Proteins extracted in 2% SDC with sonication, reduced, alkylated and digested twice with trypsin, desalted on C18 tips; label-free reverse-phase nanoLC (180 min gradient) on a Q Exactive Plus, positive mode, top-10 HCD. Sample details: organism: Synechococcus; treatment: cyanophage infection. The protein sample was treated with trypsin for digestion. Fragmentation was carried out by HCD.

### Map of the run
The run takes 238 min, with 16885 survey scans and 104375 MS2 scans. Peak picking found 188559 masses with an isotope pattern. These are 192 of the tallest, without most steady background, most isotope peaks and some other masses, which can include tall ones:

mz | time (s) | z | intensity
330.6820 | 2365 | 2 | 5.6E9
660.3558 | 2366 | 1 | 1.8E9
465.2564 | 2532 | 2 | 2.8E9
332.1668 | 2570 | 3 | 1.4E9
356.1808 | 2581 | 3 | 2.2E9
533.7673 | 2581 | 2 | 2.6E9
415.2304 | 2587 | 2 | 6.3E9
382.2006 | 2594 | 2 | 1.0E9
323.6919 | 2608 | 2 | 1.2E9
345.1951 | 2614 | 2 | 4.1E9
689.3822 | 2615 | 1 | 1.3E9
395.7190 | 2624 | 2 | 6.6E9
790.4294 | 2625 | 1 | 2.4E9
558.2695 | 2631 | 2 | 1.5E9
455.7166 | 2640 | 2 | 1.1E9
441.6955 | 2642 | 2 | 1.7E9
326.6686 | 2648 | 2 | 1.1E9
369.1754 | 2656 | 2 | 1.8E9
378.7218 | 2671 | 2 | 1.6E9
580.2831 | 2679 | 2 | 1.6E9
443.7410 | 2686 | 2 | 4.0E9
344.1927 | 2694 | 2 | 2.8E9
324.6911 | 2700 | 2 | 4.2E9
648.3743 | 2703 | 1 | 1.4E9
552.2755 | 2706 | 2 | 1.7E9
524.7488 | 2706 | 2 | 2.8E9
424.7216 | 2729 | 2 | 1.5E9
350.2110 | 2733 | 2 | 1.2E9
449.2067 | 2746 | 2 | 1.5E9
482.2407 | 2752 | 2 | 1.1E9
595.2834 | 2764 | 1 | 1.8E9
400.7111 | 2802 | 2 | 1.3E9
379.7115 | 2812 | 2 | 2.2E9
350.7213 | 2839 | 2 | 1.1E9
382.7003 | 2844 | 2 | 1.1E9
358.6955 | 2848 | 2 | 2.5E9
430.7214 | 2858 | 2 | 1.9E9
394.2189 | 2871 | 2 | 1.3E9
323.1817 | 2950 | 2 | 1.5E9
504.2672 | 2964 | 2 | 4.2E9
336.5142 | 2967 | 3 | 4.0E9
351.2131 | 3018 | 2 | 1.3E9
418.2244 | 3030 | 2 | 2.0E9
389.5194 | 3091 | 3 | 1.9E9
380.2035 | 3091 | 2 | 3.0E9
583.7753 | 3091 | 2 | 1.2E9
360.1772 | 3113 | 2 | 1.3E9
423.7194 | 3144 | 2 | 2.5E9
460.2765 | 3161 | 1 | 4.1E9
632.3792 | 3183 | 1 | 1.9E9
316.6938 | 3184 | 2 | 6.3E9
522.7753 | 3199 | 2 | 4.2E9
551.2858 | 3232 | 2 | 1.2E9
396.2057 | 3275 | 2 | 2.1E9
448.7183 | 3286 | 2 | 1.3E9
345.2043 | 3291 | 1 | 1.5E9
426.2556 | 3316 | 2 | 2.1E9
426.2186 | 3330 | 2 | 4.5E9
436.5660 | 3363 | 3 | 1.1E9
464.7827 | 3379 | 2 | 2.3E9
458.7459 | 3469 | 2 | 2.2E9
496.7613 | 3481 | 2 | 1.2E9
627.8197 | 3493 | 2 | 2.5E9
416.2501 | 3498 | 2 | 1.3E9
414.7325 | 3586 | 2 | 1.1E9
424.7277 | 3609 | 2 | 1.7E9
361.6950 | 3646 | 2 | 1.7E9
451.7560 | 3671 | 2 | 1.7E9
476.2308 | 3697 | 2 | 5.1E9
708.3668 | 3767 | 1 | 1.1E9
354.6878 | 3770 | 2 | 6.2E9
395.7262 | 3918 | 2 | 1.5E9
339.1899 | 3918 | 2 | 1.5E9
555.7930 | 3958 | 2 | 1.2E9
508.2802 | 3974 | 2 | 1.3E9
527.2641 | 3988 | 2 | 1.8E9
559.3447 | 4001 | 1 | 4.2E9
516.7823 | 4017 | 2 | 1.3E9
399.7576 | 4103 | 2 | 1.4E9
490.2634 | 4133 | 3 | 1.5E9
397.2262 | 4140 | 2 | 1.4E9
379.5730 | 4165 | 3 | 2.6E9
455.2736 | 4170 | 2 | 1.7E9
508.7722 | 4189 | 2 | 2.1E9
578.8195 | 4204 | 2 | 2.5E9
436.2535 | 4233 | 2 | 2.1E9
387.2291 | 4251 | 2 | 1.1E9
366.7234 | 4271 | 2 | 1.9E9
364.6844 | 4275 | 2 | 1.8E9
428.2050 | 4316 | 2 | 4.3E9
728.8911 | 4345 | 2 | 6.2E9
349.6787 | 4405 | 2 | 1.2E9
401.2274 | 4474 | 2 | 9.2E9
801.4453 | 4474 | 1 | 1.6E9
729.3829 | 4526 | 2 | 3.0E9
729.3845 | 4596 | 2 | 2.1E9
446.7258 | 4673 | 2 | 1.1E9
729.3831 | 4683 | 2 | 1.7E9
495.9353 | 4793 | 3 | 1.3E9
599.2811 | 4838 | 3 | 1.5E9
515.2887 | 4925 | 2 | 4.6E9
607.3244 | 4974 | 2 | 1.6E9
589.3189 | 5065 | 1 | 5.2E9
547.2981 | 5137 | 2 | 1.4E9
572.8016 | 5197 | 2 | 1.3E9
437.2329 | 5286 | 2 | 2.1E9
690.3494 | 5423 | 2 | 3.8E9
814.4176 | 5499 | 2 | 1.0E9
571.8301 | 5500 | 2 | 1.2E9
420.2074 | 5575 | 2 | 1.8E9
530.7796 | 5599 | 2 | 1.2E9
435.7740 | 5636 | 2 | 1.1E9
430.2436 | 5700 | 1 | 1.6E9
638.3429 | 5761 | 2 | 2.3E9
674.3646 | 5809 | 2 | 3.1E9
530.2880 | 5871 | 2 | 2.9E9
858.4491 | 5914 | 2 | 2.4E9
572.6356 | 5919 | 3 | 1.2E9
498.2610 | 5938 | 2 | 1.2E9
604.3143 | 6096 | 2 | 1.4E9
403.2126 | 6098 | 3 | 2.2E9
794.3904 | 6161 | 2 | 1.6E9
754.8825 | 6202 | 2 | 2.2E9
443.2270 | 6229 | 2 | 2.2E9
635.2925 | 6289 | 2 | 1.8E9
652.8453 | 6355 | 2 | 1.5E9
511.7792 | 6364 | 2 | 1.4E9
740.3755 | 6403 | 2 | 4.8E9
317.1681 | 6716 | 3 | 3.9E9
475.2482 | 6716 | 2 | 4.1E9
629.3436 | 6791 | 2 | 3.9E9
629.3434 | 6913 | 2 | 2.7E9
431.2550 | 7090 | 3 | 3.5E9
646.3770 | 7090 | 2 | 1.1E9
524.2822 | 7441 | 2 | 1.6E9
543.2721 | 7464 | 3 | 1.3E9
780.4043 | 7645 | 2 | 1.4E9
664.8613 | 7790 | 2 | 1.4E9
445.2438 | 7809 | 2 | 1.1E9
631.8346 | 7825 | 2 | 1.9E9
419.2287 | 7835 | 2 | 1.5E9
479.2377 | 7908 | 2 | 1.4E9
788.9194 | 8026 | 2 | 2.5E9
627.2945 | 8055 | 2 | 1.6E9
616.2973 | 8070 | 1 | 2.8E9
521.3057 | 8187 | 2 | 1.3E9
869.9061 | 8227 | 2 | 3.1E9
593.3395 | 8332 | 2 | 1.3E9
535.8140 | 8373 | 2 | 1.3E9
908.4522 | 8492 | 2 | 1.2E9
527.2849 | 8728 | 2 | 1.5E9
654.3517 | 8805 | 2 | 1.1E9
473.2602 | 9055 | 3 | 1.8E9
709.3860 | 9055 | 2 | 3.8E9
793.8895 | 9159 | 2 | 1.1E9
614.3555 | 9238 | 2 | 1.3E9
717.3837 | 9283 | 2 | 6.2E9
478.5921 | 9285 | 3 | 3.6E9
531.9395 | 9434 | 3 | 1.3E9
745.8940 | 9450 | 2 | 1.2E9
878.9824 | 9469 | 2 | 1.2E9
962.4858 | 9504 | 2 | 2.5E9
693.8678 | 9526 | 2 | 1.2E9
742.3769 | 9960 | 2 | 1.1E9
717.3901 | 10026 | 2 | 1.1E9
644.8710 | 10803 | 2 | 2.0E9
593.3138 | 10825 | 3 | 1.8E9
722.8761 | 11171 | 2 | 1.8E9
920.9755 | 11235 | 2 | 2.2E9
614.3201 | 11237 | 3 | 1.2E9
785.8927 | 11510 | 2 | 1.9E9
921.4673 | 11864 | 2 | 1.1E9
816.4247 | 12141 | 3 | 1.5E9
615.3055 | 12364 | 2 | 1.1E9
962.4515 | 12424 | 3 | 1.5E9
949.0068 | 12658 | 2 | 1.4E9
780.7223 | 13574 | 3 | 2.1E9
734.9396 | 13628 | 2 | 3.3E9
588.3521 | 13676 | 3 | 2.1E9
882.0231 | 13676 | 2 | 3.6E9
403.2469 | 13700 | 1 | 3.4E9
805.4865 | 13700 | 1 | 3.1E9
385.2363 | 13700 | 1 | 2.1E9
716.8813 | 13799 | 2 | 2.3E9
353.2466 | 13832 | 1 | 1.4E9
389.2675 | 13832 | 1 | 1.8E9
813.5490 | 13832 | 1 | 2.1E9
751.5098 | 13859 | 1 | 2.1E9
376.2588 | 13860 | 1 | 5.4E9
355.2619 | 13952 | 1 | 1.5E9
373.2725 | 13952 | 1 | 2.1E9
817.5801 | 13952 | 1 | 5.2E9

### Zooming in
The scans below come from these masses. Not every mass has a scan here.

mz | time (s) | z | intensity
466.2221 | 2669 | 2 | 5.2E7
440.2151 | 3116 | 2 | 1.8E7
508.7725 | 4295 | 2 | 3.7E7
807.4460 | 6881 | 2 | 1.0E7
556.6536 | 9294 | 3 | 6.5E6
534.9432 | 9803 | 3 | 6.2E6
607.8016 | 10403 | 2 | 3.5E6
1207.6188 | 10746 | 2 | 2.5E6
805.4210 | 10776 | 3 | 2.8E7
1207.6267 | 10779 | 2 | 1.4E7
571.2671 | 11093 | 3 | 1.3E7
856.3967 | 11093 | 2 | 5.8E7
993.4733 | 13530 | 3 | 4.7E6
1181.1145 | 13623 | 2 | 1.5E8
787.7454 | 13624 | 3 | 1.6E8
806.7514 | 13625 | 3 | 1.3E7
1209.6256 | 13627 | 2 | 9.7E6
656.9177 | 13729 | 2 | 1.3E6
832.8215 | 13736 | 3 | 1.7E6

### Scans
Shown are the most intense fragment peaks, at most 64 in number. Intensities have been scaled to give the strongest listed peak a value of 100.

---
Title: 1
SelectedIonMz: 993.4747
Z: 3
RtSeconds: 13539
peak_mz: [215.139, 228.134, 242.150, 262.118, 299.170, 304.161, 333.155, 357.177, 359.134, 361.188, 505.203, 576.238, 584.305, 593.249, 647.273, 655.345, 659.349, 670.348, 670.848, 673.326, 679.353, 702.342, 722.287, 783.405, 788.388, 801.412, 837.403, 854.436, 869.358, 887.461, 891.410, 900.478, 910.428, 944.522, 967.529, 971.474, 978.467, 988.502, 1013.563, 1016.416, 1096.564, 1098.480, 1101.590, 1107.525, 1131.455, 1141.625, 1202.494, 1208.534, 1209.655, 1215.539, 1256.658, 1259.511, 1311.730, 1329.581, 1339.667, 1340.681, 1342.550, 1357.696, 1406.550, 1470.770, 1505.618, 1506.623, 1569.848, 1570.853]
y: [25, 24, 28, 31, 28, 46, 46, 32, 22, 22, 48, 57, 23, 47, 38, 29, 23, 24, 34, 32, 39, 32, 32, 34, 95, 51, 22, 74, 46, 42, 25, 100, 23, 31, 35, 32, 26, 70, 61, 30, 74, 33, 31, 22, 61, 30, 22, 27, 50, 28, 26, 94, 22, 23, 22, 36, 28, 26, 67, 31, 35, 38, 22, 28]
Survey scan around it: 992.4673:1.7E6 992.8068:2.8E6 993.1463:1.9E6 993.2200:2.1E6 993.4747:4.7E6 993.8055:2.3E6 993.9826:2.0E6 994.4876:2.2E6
Proposed peptide: SRIETDVVLQDTLVM[Oxidation]GADFFESSDER via the M+3 peak
P(correct): 0.99
Fragment assignments: 900.478 (b8), 1259.511 (y11), 1406.550 (y12), 1013.563 (b9), 1131.455 (y9), 801.412 (b7), 593.249 (y5), 304.161 (y2), 869.358 (y7), 887.461 (b16(2+)), 679.353 (b12(2+)), 1506.623 (y13 iso1), 1340.681 (b12-NH3), 1505.618 (y13), 783.405 (b7-H2O), 670.848 (b12-NH3(2+)), 722.287 (y6), 702.342 (b6), 971.474 (b18-H2O(2+)), 357.177 (internal LQD), 1470.770 (b13), 1141.625 (b10), 1016.416 (y8), 1570.853 (b14 iso1), 242.150 (internal LQ), 1342.550 (y12-CH4SO), 1256.658 (b11), 1357.696 (b12), 215.139 (internal TL), 670.348 (b12-H2O(2+)), 1339.667 (b12-H2O), 1569.848 (b14), 1202.494 (y10)

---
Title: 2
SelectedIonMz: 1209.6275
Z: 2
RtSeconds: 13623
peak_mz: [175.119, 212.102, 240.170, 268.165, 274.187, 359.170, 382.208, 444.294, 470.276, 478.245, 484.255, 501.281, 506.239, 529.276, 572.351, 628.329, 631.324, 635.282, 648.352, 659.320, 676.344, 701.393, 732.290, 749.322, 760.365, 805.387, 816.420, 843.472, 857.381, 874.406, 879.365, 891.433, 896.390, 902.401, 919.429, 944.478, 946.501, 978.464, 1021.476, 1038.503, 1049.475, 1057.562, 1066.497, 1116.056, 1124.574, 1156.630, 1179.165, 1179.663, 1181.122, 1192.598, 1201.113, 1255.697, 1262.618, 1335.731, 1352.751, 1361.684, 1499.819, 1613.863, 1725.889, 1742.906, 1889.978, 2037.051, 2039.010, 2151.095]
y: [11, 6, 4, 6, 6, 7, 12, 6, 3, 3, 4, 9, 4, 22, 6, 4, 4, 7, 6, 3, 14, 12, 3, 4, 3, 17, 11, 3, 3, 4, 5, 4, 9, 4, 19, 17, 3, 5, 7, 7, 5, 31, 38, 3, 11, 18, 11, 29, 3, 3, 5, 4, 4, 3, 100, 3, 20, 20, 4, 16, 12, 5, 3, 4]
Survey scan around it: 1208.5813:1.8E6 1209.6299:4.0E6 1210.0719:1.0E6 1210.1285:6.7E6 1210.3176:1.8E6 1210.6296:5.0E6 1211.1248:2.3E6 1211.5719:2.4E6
Proposed peptide: [Carbamidomethyl]-LPNFFENFPVVLQDEQGIVR
P(correct): 0.75
Fragment assignments: 1352.751 (y12), 1066.497 (b8), 1057.562 (y9), 529.276 (b4), 1613.863 (y14), 1499.819 (y13), 919.429 (b7), 1156.630 (y10), 805.387 (b6), 944.478 (y8), 1742.906 (y15), 676.344 (b5), 1889.978 (y16), 701.393 (y6), 382.208 (b3), 816.420 (y7), 1124.574 (y19(2+)), 175.119 (y1), 501.281 (a4), 1038.503 (a8), 635.282 (internal PNFFE), 359.170 (internal PNF), 648.352 (a5), 274.187 (y2), 572.351 (y5), 268.165 (b2), 444.294 (y4), 212.102 (internal PN), 2037.051 (y17), 1049.475 (b8-NH3), 1201.113 (precursor-NH3(2+)), 749.322 (internal PNFFEN), 1255.697 (y11), 902.401 (b7-NH3), 506.239 (internal PNFF), 240.170 (a2), 2151.095 (y18), 1262.618 (b10), 891.433 (a7), 1725.889 (y15-NH3), 1116.056 (y19-NH3(2+)), 1335.731 (y12-NH3), 1361.684 (b11), 659.320 (b5-NH3)

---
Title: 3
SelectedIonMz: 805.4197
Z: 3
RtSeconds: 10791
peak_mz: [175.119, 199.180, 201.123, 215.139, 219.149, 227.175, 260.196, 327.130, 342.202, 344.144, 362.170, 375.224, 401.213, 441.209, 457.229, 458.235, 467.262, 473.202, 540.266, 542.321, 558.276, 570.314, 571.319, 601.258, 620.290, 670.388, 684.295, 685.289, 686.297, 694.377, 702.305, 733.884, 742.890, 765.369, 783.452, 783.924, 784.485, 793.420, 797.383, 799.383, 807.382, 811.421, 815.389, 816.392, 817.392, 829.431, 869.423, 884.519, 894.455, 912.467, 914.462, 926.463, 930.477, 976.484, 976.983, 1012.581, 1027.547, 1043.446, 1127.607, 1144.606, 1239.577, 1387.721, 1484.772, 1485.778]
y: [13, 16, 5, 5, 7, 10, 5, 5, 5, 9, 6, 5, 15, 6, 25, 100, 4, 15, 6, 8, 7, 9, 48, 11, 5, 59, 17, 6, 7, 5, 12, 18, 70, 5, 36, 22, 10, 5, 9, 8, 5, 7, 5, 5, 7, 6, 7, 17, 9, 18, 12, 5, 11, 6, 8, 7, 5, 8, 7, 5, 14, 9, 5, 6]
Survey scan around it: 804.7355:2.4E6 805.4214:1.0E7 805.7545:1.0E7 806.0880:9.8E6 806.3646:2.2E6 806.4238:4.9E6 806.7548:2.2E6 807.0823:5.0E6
Proposed peptide: LIDDITGTTPPYDQTIVLGPER
P(correct): 0.99
Fragment assignments: 458.235 (y4), 742.890 (y13(2+)), 670.388 (y6), 571.319 (y5), 457.229 (b4), 912.467 (b9-H2O), 733.884 (y13-H2O(2+)), 884.519 (y8), 199.180 (a2), 473.202 (internal PPYD), 401.213 (y3), 175.119 (y1), 702.305 (internal PPYDQT), 914.462 (y17-NH3(2+)), 930.477 (b9), 601.258 (internal PPYDQ), 227.175 (b2), 344.144 (internal IDD), 1387.721 (y12), 570.314 (b5), 542.321 (a5), 1127.607 (y10), 1012.581 (y9), 811.421 (b8-H2O), 829.431 (b8), 441.209 (y4-NH3), 1485.778 (y13 iso1), 342.202 (b3), 215.139 (internal IT), 1484.772 (y13), 793.420 (y14(2+))

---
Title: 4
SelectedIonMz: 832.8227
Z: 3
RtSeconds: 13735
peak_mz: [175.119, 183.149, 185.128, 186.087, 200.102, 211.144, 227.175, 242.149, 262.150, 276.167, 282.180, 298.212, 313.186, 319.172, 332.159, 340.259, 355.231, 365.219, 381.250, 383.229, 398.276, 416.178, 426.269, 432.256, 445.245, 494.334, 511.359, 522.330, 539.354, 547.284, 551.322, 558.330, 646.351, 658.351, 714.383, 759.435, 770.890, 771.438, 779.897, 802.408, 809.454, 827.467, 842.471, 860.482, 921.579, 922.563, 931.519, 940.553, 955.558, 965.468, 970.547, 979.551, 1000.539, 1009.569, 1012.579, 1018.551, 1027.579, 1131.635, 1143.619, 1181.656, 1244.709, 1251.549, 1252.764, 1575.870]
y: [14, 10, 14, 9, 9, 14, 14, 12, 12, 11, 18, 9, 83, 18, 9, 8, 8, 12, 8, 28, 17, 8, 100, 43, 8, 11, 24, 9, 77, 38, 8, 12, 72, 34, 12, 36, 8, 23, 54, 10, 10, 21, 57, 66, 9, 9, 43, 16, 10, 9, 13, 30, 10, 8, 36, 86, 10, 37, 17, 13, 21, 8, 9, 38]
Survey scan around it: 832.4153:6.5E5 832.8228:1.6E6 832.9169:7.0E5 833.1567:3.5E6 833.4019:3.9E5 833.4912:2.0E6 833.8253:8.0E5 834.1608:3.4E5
Proposed peptide: IAQLIPLATPAYLLSATLVDLGSR
P(correct): 0.99
Fragment assignments: 426.269 (b4), 1018.551 (y10), 313.186 (b3), 539.354 (b5), 646.351 (y6), 860.482 (y8), 842.471 (y8-H2O), 931.519 (y9), 432.256 (y4), 547.284 (y5), 1575.870 (y15), 1131.635 (y11), 759.435 (y7), 979.551 (y19(2+)), 383.229 (internal PLAT), 511.359 (a5), 1244.709 (y12), 319.172 (y3), 282.180 (internal PLA), 398.276 (a4), 211.144 (internal IP), 175.119 (y1), 227.175 (internal LI), 185.128 (b2), 970.547 (y19-H2O(2+)), 242.149 (internal QL), 262.150 (y2), 558.330 (internal PAYLL), 1027.579 (y20-NH3(2+)), 183.149 (internal IP-CO), 1000.539 (y10-H2O), 332.159 (internal PAY), 921.579 (b9), 522.330 (b5-NH3), 200.102 (internal AQ), 445.245 (internal PAYL), 355.231 (internal QLI)

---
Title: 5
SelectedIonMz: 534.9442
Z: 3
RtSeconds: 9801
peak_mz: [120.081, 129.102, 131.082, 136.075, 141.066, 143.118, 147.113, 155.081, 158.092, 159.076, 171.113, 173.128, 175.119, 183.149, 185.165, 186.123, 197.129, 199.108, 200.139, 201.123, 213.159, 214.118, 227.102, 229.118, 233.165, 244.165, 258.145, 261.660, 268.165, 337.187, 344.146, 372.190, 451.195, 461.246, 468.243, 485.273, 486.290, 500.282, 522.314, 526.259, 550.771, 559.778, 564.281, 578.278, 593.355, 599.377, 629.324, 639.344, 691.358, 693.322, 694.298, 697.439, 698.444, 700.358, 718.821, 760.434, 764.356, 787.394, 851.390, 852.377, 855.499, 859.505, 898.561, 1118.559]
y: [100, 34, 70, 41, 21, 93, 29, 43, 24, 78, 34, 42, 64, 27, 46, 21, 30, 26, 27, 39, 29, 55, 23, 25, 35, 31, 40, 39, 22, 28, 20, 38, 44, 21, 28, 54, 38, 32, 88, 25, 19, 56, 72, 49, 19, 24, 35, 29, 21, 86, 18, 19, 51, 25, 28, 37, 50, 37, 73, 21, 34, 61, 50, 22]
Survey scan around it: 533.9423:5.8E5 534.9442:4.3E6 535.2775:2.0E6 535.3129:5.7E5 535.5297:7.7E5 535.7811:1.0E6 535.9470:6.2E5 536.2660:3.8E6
Proposed peptide: SAVNIPGLSAEIM[Oxidation]ER
P(correct): 0.99
Fragment assignments: 693.322 (y5), 159.076 (b2), 851.390 (y7), 564.281 (y4), 131.082 (a2), 175.119 (y1), 559.778 (y10(2+)), 485.273 (b5), 764.356 (y6), 451.195 (y3), 258.145 (b3), 372.190 (b4), 787.394 (y7-CH4SO), 629.324 (y5-CH4SO), 500.282 (y4-CH4SO), 639.344 (b7), 468.243 (b5-NH3), 700.358 (y6-CH4SO), 158.092 (y1-NH3), 1118.559 (y10), 268.165 (internal IPG), 141.066 (b2-H2O), 550.771 (y10-H2O(2+))

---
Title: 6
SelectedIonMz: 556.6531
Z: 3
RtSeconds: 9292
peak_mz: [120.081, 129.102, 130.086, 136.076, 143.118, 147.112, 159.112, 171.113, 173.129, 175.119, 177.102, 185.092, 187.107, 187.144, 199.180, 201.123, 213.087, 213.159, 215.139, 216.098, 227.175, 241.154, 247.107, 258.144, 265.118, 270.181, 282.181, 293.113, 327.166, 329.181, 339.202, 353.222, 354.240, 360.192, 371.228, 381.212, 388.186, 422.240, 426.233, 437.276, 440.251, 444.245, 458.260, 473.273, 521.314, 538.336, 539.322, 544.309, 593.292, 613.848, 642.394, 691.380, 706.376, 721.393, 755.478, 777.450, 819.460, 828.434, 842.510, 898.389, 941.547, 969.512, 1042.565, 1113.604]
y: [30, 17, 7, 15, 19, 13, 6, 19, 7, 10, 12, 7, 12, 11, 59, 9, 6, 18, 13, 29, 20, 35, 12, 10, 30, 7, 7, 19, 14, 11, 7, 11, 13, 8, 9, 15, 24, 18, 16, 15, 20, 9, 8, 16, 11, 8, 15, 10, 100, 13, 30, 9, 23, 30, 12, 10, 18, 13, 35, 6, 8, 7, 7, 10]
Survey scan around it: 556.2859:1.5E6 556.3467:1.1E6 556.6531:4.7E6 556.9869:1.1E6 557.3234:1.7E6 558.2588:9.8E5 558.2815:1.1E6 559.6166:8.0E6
Proposed peptide: LLSQIATLHFAPTQK
P(correct): 0.99
Fragment assignments: 199.180 (a2), 120.081 (imm(F)), 721.393 (y13(2+)), 227.175 (b2), 129.102 (y1-H2O), 473.273 (y4), 327.166 (internal PTQ), 147.112 (y1), 828.434 (y7), 613.848 (y11(2+)), 329.181 (internal LSQ), 544.309 (y5), 1113.604 (y10), 258.144 (y2-NH3), 691.380 (y6), 1042.565 (y9), 130.086 (y1-NH3)

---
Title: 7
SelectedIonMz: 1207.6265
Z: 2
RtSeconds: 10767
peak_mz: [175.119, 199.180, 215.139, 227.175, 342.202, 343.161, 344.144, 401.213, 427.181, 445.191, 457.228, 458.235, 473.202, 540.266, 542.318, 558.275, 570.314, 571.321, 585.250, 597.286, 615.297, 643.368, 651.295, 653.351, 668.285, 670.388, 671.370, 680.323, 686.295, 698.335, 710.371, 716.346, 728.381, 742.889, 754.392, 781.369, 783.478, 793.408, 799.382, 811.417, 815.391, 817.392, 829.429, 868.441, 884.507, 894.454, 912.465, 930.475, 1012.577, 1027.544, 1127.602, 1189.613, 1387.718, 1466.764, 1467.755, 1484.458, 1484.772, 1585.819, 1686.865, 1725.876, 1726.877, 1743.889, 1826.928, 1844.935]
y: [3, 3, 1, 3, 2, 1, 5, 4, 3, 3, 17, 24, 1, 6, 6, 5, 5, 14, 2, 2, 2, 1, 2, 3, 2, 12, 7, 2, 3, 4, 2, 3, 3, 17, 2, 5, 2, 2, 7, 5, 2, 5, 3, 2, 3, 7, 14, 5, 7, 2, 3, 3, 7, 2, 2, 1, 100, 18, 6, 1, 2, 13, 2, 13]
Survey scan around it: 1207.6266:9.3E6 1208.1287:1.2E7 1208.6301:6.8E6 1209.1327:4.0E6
The same neutral mass as scan 3, in a different charge state and at about the same time. Recurring here: that scan's y5, y6, y9, y10, y12, y13, y13(2+) and y14(2+).
Proposed peptide: LIDDITGTTPPYDQTIVLGPER
P(correct): 0.99
Fragment assignments: 1484.772 (y13), 458.235 (y4), 1585.819 (y14), 457.228 (b4), 742.889 (y13(2+)), 912.465 (b9-H2O), 571.321 (y5), 1844.935 (y17), 1743.889 (y16), 670.388 (y6), 1012.577 (y9), 1387.718 (y12), 1686.865 (y15), 542.318 (a5), 570.314 (b5), 811.417 (b8-H2O), 344.144 (internal IDD), 930.475 (b9), 401.213 (y3), 653.351 (b6-H2O), 829.429 (b8), 728.381 (b7), 227.175 (b2), 1127.602 (y10), 199.180 (a2), 175.119 (y1), 445.191 (internal DDIT), 1467.755 (y13-NH3), 793.408 (y14(2+)), 783.478 (y7), 1726.877 (y16-H2O iso1), 342.202 (b3), 1466.764 (y13-H2O), 710.371 (b7-H2O), 1725.876 (y16-H2O), 473.202 (internal PPYD), 215.139 (internal IT)

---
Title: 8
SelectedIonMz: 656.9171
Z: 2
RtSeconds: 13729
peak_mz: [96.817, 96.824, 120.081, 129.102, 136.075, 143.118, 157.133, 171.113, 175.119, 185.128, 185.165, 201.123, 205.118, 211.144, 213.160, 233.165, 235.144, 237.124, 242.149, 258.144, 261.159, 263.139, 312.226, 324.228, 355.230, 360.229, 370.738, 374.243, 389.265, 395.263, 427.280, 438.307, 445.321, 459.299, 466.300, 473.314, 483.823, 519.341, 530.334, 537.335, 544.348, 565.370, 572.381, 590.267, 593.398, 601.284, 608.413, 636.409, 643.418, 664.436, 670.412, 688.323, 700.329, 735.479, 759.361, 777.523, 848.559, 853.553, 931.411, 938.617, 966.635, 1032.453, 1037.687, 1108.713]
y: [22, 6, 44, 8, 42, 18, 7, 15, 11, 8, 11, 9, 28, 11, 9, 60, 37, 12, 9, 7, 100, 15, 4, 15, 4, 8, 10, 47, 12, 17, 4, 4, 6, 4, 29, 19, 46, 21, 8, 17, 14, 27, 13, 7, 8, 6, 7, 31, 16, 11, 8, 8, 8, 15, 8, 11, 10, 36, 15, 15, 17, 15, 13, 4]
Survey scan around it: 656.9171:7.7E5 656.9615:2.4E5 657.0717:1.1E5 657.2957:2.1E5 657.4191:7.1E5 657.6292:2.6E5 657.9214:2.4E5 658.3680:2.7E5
Proposed peptide: LFLVVAPILAAVS
P(correct): 0.99
Fragment assignments: 261.159 (b2), 233.165 (a2), 374.243 (b3), 120.081 (imm(F)), 853.553 (b8), 466.300 (internal PILAA), 205.118 (y2), 565.370 (internal PILAAV), 473.314 (b4), 395.263 (internal APIL), 966.635 (b9), 643.418 (b6), 324.228 (internal PIL), 572.381 (b5), 242.149 (internal AAV), 360.229 (internal FLV), 670.412 (y7), 258.144 (y3-H2O), 1108.713 (b11), 459.299 (internal FLVV), 312.226 (internal LVV)

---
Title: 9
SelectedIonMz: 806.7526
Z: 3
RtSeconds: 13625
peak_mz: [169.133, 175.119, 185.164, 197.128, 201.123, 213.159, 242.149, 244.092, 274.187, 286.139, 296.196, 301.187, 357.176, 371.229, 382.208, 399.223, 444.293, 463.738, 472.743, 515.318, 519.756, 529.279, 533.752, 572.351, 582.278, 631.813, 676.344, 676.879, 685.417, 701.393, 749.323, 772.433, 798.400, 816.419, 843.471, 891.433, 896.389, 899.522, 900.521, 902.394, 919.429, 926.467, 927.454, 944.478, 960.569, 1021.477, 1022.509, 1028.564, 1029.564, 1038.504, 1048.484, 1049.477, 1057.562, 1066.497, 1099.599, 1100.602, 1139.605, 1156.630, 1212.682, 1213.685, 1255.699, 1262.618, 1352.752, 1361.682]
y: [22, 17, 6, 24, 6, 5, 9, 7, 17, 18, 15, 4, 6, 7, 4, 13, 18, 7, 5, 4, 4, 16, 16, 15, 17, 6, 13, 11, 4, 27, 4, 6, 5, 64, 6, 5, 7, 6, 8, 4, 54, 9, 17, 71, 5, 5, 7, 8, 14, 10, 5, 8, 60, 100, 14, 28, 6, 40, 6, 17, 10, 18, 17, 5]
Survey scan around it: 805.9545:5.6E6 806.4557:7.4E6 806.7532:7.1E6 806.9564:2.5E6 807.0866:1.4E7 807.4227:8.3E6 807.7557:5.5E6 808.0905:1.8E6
Proposed peptide: [Carbamidomethyl]-LPNFFENFPVVLQDEQGIVR
P(correct): 0.30
Fragment assignments: 1066.497 (b8), 944.478 (y8), 816.419 (y7), 1057.562 (y9), 919.429 (b7), 1156.630 (y10), 701.393 (y6), 197.128 (internal PV), 169.133 (internal PV-CO), 444.293 (y4), 1262.618 (b10), 927.454 (y8-NH3), 274.187 (y2), 1352.752 (y12), 175.119 (y1), 529.279 (b4), 572.351 (y5), 296.196 (internal PVV), 676.344 (b5), 676.879 (y12(2+)), 1038.504 (a8), 1255.699 (y11), 926.467 (y8-H2O), 242.149 (internal LQ), 1049.477 (b8-NH3), 463.738 (y8-H2O(2+)), 244.092 (internal EN), 185.164 (internal VL-CO), 357.176 (internal LQD), 1139.605 (y10-NH3), 1048.484 (b8-H2O), 213.159 (internal VL), 891.433 (a7), 1361.682 (b11), 472.743 (y8(2+)), 902.394 (b7-NH3), 382.208 (b3), 749.323 (internal PNFFEN)

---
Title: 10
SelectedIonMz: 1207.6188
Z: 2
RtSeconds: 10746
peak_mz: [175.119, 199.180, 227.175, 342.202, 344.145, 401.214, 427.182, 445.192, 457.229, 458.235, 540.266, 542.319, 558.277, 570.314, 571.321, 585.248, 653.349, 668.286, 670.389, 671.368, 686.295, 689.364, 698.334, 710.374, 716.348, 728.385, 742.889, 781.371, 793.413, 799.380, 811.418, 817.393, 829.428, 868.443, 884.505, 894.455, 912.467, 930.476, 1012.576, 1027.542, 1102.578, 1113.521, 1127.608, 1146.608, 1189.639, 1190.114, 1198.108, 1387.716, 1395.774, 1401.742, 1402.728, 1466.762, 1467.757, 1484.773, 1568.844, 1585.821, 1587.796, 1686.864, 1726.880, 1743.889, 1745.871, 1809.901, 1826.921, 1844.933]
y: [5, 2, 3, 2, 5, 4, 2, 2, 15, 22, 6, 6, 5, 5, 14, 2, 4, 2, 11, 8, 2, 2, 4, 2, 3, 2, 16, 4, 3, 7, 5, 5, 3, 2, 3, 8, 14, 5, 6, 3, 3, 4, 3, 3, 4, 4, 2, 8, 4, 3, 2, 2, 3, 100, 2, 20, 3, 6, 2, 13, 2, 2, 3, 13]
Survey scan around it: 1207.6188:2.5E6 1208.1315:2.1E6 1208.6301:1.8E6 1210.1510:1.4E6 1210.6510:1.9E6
The same neutral mass as scan 3, at another charge. Recurring here: scan 3's y5, y6, y9, y10, y12, y13, y13(2+) and y14(2+).
Proposed peptide: LIDDITGTTPPYDQTIVLGPER
P(correct): 0.90
Fragment assignments: 1484.773 (y13), 458.235 (y4), 1585.821 (y14), 742.889 (y13(2+)), 457.229 (b4), 912.467 (b9-H2O), 571.321 (y5), 1743.889 (y16), 1844.933 (y17), 670.389 (y6), 1387.716 (y12), 1012.576 (y9), 1686.864 (y15), 542.319 (a5), 930.476 (b9), 570.314 (b5), 344.145 (internal IDD), 811.418 (b8-H2O), 175.119 (y1), 653.349 (b6-H2O), 401.214 (y3), 829.428 (b8), 227.175 (b2), 1467.757 (y13-NH3), 1127.608 (y10), 793.413 (y14(2+)), 199.180 (a2), 728.385 (b7), 342.202 (b3), 1466.762 (y13-H2O), 710.374 (b7-H2O), 445.192 (internal DDIT)

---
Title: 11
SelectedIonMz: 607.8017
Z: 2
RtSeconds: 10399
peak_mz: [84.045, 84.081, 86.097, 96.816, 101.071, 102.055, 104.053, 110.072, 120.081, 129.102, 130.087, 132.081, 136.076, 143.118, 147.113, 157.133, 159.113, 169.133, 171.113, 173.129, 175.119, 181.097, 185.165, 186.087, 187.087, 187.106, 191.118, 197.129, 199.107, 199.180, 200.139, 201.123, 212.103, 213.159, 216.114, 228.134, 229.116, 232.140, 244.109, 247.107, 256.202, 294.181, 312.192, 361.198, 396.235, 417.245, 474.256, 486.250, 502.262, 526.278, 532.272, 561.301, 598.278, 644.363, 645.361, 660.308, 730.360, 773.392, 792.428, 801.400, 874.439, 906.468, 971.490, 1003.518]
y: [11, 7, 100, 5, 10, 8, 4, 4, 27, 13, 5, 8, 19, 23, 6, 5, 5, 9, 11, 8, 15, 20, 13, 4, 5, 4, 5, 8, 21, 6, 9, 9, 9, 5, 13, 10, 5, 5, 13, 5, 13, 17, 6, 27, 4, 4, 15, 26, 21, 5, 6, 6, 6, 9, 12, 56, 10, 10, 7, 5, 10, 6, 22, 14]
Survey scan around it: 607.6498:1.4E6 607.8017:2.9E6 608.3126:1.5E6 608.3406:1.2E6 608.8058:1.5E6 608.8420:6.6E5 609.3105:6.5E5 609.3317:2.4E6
Proposed peptide: GWPTIPSDWR
P(correct): 0.99
Fragment assignments: 86.097 (imm(L/I)), 660.308 (y5), 361.198 (y2), 486.250 (y8(2+)), 971.490 (y8), 294.181 (internal PTI-H2O), 175.119 (y1), 244.109 (b2), 216.114 (a2), 773.392 (y6), 874.439 (y7), 312.192 (internal PTI)

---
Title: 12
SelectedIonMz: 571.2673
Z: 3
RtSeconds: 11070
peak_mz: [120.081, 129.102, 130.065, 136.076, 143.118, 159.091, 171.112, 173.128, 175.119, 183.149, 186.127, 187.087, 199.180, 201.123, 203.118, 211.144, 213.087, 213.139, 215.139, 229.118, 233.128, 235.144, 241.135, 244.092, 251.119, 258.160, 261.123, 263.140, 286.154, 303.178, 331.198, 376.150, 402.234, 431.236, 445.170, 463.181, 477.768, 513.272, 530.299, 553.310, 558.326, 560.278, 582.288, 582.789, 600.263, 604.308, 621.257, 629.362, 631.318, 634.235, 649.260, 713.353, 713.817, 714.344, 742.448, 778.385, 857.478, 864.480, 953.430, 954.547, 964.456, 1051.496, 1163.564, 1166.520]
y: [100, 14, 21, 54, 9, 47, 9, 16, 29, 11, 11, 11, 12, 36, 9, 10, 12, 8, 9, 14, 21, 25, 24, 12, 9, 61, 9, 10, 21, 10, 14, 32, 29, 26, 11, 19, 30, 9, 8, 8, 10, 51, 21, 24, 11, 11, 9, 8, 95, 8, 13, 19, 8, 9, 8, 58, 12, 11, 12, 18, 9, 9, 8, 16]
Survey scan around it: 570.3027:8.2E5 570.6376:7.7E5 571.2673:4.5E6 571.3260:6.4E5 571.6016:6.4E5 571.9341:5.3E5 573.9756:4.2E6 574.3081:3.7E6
Proposed peptide: WVPYDSWFAEQQR
P(correct): 0.99
Fragment assignments: 120.081 (imm(F)), 631.318 (y5), 258.160 (a2), 778.385 (y6), 136.076 (imm(Y)), 560.278 (y4), 159.091 (imm(W)), 376.150 (internal PYD), 175.119 (y1), 431.236 (y3), 233.128 (internal PY-CO), 286.154 (b2), 463.181 (internal PYDS), 1166.520 (y9), 649.260 (internal PYDSW), 303.178 (y2), 964.456 (y7), 261.123 (internal PY), 1051.496 (y8), 713.817 (y11(2+))

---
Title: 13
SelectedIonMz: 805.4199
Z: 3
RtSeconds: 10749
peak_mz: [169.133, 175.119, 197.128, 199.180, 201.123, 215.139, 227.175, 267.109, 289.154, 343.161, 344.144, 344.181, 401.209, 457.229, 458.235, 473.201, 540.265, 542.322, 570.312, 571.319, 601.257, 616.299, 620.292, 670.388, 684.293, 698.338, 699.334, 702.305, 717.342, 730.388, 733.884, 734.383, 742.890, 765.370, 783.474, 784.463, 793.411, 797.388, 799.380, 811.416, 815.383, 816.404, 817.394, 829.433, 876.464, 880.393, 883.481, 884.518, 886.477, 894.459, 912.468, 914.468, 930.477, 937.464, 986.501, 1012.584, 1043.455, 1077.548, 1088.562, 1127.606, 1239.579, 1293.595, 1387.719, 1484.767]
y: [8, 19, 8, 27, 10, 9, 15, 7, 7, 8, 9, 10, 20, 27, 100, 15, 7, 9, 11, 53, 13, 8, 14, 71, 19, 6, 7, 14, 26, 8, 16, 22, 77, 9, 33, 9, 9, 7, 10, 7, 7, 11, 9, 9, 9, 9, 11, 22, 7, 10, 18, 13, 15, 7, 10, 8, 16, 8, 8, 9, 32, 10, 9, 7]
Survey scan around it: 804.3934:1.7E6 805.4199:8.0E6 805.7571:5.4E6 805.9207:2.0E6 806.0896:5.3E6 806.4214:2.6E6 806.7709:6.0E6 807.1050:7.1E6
Same neutral mass as scan 7, at another charge and at about the same time. Recurring here: scan 7's y6, y7, y9, y10, y12, y13, y13(2+) and y14(2+).
Proposed peptide: LIDDITGTTPPYDQTIVLGPER
P(correct): 0.99
Fragment assignments: 458.235 (y4), 742.890 (y13(2+)), 670.388 (y6), 571.319 (y5), 783.474 (y7), 457.229 (b4), 199.180 (a2), 734.383 (y13-NH3(2+)), 884.518 (y8), 175.119 (y1), 912.468 (b9-H2O), 733.884 (y13-H2O(2+)), 473.201 (internal PPYD), 930.477 (b9), 227.175 (b2), 702.305 (internal PPYDQT), 601.257 (internal PPYDQ), 914.468 (y17-NH3(2+)), 570.312 (b5), 542.322 (a5), 1127.606 (y10), 215.139 (internal IT), 344.144 (internal IDD), 829.433 (b8), 793.411 (y14(2+)), 1387.719 (y12), 1012.584 (y9), 197.128 (internal IT-H2O), 1484.767 (y13), 811.416 (b8-H2O)

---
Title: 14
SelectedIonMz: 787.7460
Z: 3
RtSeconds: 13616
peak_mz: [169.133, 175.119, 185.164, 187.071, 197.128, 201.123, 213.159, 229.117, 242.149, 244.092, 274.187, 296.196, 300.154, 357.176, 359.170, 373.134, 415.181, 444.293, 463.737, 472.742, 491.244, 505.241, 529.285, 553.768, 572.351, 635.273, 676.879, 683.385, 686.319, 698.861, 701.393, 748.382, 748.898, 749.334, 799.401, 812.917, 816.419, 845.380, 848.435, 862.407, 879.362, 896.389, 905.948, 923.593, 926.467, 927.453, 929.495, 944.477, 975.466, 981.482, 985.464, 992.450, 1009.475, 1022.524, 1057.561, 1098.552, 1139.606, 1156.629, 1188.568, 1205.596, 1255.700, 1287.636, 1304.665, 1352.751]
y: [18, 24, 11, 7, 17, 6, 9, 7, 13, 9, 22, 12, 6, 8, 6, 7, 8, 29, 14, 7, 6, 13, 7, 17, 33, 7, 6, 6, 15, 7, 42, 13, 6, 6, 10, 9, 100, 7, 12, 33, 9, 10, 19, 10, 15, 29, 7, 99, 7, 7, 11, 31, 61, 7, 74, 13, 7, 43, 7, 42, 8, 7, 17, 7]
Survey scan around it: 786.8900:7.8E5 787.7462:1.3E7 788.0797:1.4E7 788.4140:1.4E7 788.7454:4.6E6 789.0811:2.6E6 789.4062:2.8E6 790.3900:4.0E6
Proposed peptide: LPNFFENFPVVLQDEQGIVR
P(correct): 0.99
Fragment assignments: 816.419 (y7), 944.477 (y8), 1057.561 (y9), 1009.475 (b8), 1156.629 (y10), 701.393 (y6), 1205.596 (b10), 572.351 (y5), 862.407 (b7), 992.450 (b8-NH3), 444.293 (y4), 927.453 (y8-NH3), 175.119 (y1), 274.187 (y2), 169.133 (internal PV-CO), 1304.665 (b11), 197.128 (internal PV), 926.467 (y8-H2O), 463.737 (y8-H2O(2+)), 242.149 (internal LQ), 296.196 (internal PVV), 185.164 (internal VL-CO), 213.159 (internal VL), 244.092 (internal EN), 1255.700 (y11), 357.176 (internal LQD), 981.482 (a8), 529.285 (y9(2+)), 373.134 (internal QDE), 1188.568 (b10-NH3), 845.380 (b7-NH3), 1352.751 (y12), 472.742 (y8(2+)), 1139.606 (y10-NH3), 1287.636 (b11-NH3), 676.879 (y12(2+)), 359.170 (internal PNF), 683.385 (y6-H2O)

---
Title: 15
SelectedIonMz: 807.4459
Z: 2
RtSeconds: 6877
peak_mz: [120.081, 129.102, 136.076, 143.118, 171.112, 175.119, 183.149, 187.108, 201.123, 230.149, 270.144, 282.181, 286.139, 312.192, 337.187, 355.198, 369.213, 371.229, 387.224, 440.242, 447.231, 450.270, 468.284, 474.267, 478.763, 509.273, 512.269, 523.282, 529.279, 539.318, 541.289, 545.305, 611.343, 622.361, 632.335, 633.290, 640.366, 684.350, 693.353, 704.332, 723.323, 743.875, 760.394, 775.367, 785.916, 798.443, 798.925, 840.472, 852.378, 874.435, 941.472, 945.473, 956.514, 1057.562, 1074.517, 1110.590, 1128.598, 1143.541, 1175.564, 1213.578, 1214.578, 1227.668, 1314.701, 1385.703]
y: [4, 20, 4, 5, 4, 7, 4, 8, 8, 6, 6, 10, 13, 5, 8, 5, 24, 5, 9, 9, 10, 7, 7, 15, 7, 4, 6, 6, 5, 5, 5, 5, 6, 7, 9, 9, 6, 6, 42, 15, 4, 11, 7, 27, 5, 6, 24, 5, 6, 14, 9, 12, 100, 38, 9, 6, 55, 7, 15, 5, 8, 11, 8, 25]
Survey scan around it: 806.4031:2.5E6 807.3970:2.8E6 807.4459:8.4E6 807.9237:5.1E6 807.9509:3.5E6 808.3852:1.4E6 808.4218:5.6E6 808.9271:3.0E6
Proposed peptide: VSLSVATPVQSAPTTR
P(correct): 0.99
Fragment assignments: 956.514 (y9), 1128.598 (y11), 1057.562 (y10), 798.925 (precursor-NH3(2+)), 369.213 (b4-H2O), 474.267 (y4), 1227.668 (y12), 282.181 (b3-H2O), 387.224 (b4), 632.335 (y6), 1314.701 (y13), 187.108 (b2), 201.123 (internal SL), 478.763 (y9(2+)), 760.394 (y7), 468.284 (b5-H2O), 175.119 (y1), 798.443 (precursor-H2O(2+)), 640.366 (b7-H2O), 270.144 (internal ATP), 1110.590 (y11-H2O), 143.118 (internal VA-CO), 545.305 (y5), 539.318 (b6-H2O), 371.229 (internal LSVA), 529.279 (y10(2+)), 171.112 (internal VA)
Probable second peptide in the scan: KTPLTEAVAAADSQGR/2 at m/z 807.92, with 230.149 (b2), 447.231 (y4), 633.290 (y6), 704.332 (y7), 775.367 (y8), 874.435 (y9), 945.473 (y10), 1074.517 (y11), 1175.564 (y12), 1385.703 (y14)

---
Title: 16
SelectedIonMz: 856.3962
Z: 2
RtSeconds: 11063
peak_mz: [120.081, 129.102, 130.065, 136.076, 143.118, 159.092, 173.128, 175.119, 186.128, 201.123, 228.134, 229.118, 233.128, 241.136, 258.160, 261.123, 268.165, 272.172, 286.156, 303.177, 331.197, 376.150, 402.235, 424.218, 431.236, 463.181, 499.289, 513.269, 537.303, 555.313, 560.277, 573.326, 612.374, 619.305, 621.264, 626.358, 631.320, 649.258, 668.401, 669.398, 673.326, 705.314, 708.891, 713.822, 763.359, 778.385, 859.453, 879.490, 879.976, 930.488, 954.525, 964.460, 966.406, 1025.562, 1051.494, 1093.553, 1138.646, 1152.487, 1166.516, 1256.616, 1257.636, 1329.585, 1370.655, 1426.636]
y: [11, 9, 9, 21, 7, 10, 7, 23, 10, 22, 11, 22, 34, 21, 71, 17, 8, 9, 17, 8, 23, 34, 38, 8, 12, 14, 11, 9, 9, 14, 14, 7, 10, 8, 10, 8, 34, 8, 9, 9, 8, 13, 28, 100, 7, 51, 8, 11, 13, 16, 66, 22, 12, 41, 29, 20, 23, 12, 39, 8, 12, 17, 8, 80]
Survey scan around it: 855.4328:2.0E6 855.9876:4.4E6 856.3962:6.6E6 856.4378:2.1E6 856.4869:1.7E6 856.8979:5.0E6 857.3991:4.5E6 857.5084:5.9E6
The same neutral mass as scan 12, in a different charge state and at about the same time. Shared peaks include scan 12's y3, y4, y5, y6, y7, y8, y9 and y11(2+).
Proposed peptide: WVPYDSWFAEQQR
P(correct): 0.99
Fragment assignments: 713.822 (y11(2+)), 1426.636 (y11), 258.160 (a2), 778.385 (y6), 1166.516 (y9), 376.150 (internal PYD), 233.128 (internal PY-CO), 631.320 (y5), 1051.494 (y8), 175.119 (y1), 964.460 (y7), 136.076 (imm(Y)), 261.123 (internal PY), 286.156 (b2), 1329.585 (y10), 463.181 (internal PYDS), 560.277 (y4), 705.314 (y11-NH3(2+)), 431.236 (y3), 120.081 (imm(F)), 159.092 (imm(W)), 303.177 (y2), 649.258 (internal PYDSW), 763.359 (y12(2+))

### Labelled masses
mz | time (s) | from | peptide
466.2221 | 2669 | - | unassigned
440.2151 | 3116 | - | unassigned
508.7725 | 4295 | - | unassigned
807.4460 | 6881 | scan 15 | VSLSVATPVQSAPTTR
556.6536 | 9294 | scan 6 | LLSQIATLHFAPTQK
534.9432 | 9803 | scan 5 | SAVNIPGLSAEIM[Oxidation]ER
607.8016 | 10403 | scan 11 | GWPTIPSDWR
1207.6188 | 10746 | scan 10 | LIDDITGTTPPYDQTIVLGPER
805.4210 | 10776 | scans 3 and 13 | LIDDITGTTPPYDQTIVLGPER
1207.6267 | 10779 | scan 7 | LIDDITGTTPPYDQTIVLGPER
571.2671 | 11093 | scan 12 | WVPYDSWFAEQQR
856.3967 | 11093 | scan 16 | WVPYDSWFAEQQR
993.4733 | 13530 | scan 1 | SRIETDVVLQDTLVM[Oxidation]GADFFESSDER via the M+3 peak
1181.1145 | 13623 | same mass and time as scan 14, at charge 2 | LPNFFENFPVVLQDEQGIVR
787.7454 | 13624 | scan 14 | LPNFFENFPVVLQDEQGIVR
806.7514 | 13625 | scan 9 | [Carbamidomethyl]-LPNFFENFPVVLQDEQGIVR (only a guess)
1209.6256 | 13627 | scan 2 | [Carbamidomethyl]-LPNFFENFPVVLQDEQGIVR (uncertain)
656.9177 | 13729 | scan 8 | LFLVVAPILAAVS
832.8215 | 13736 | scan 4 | IAQLIPLATPAYLLSATLVDLGSR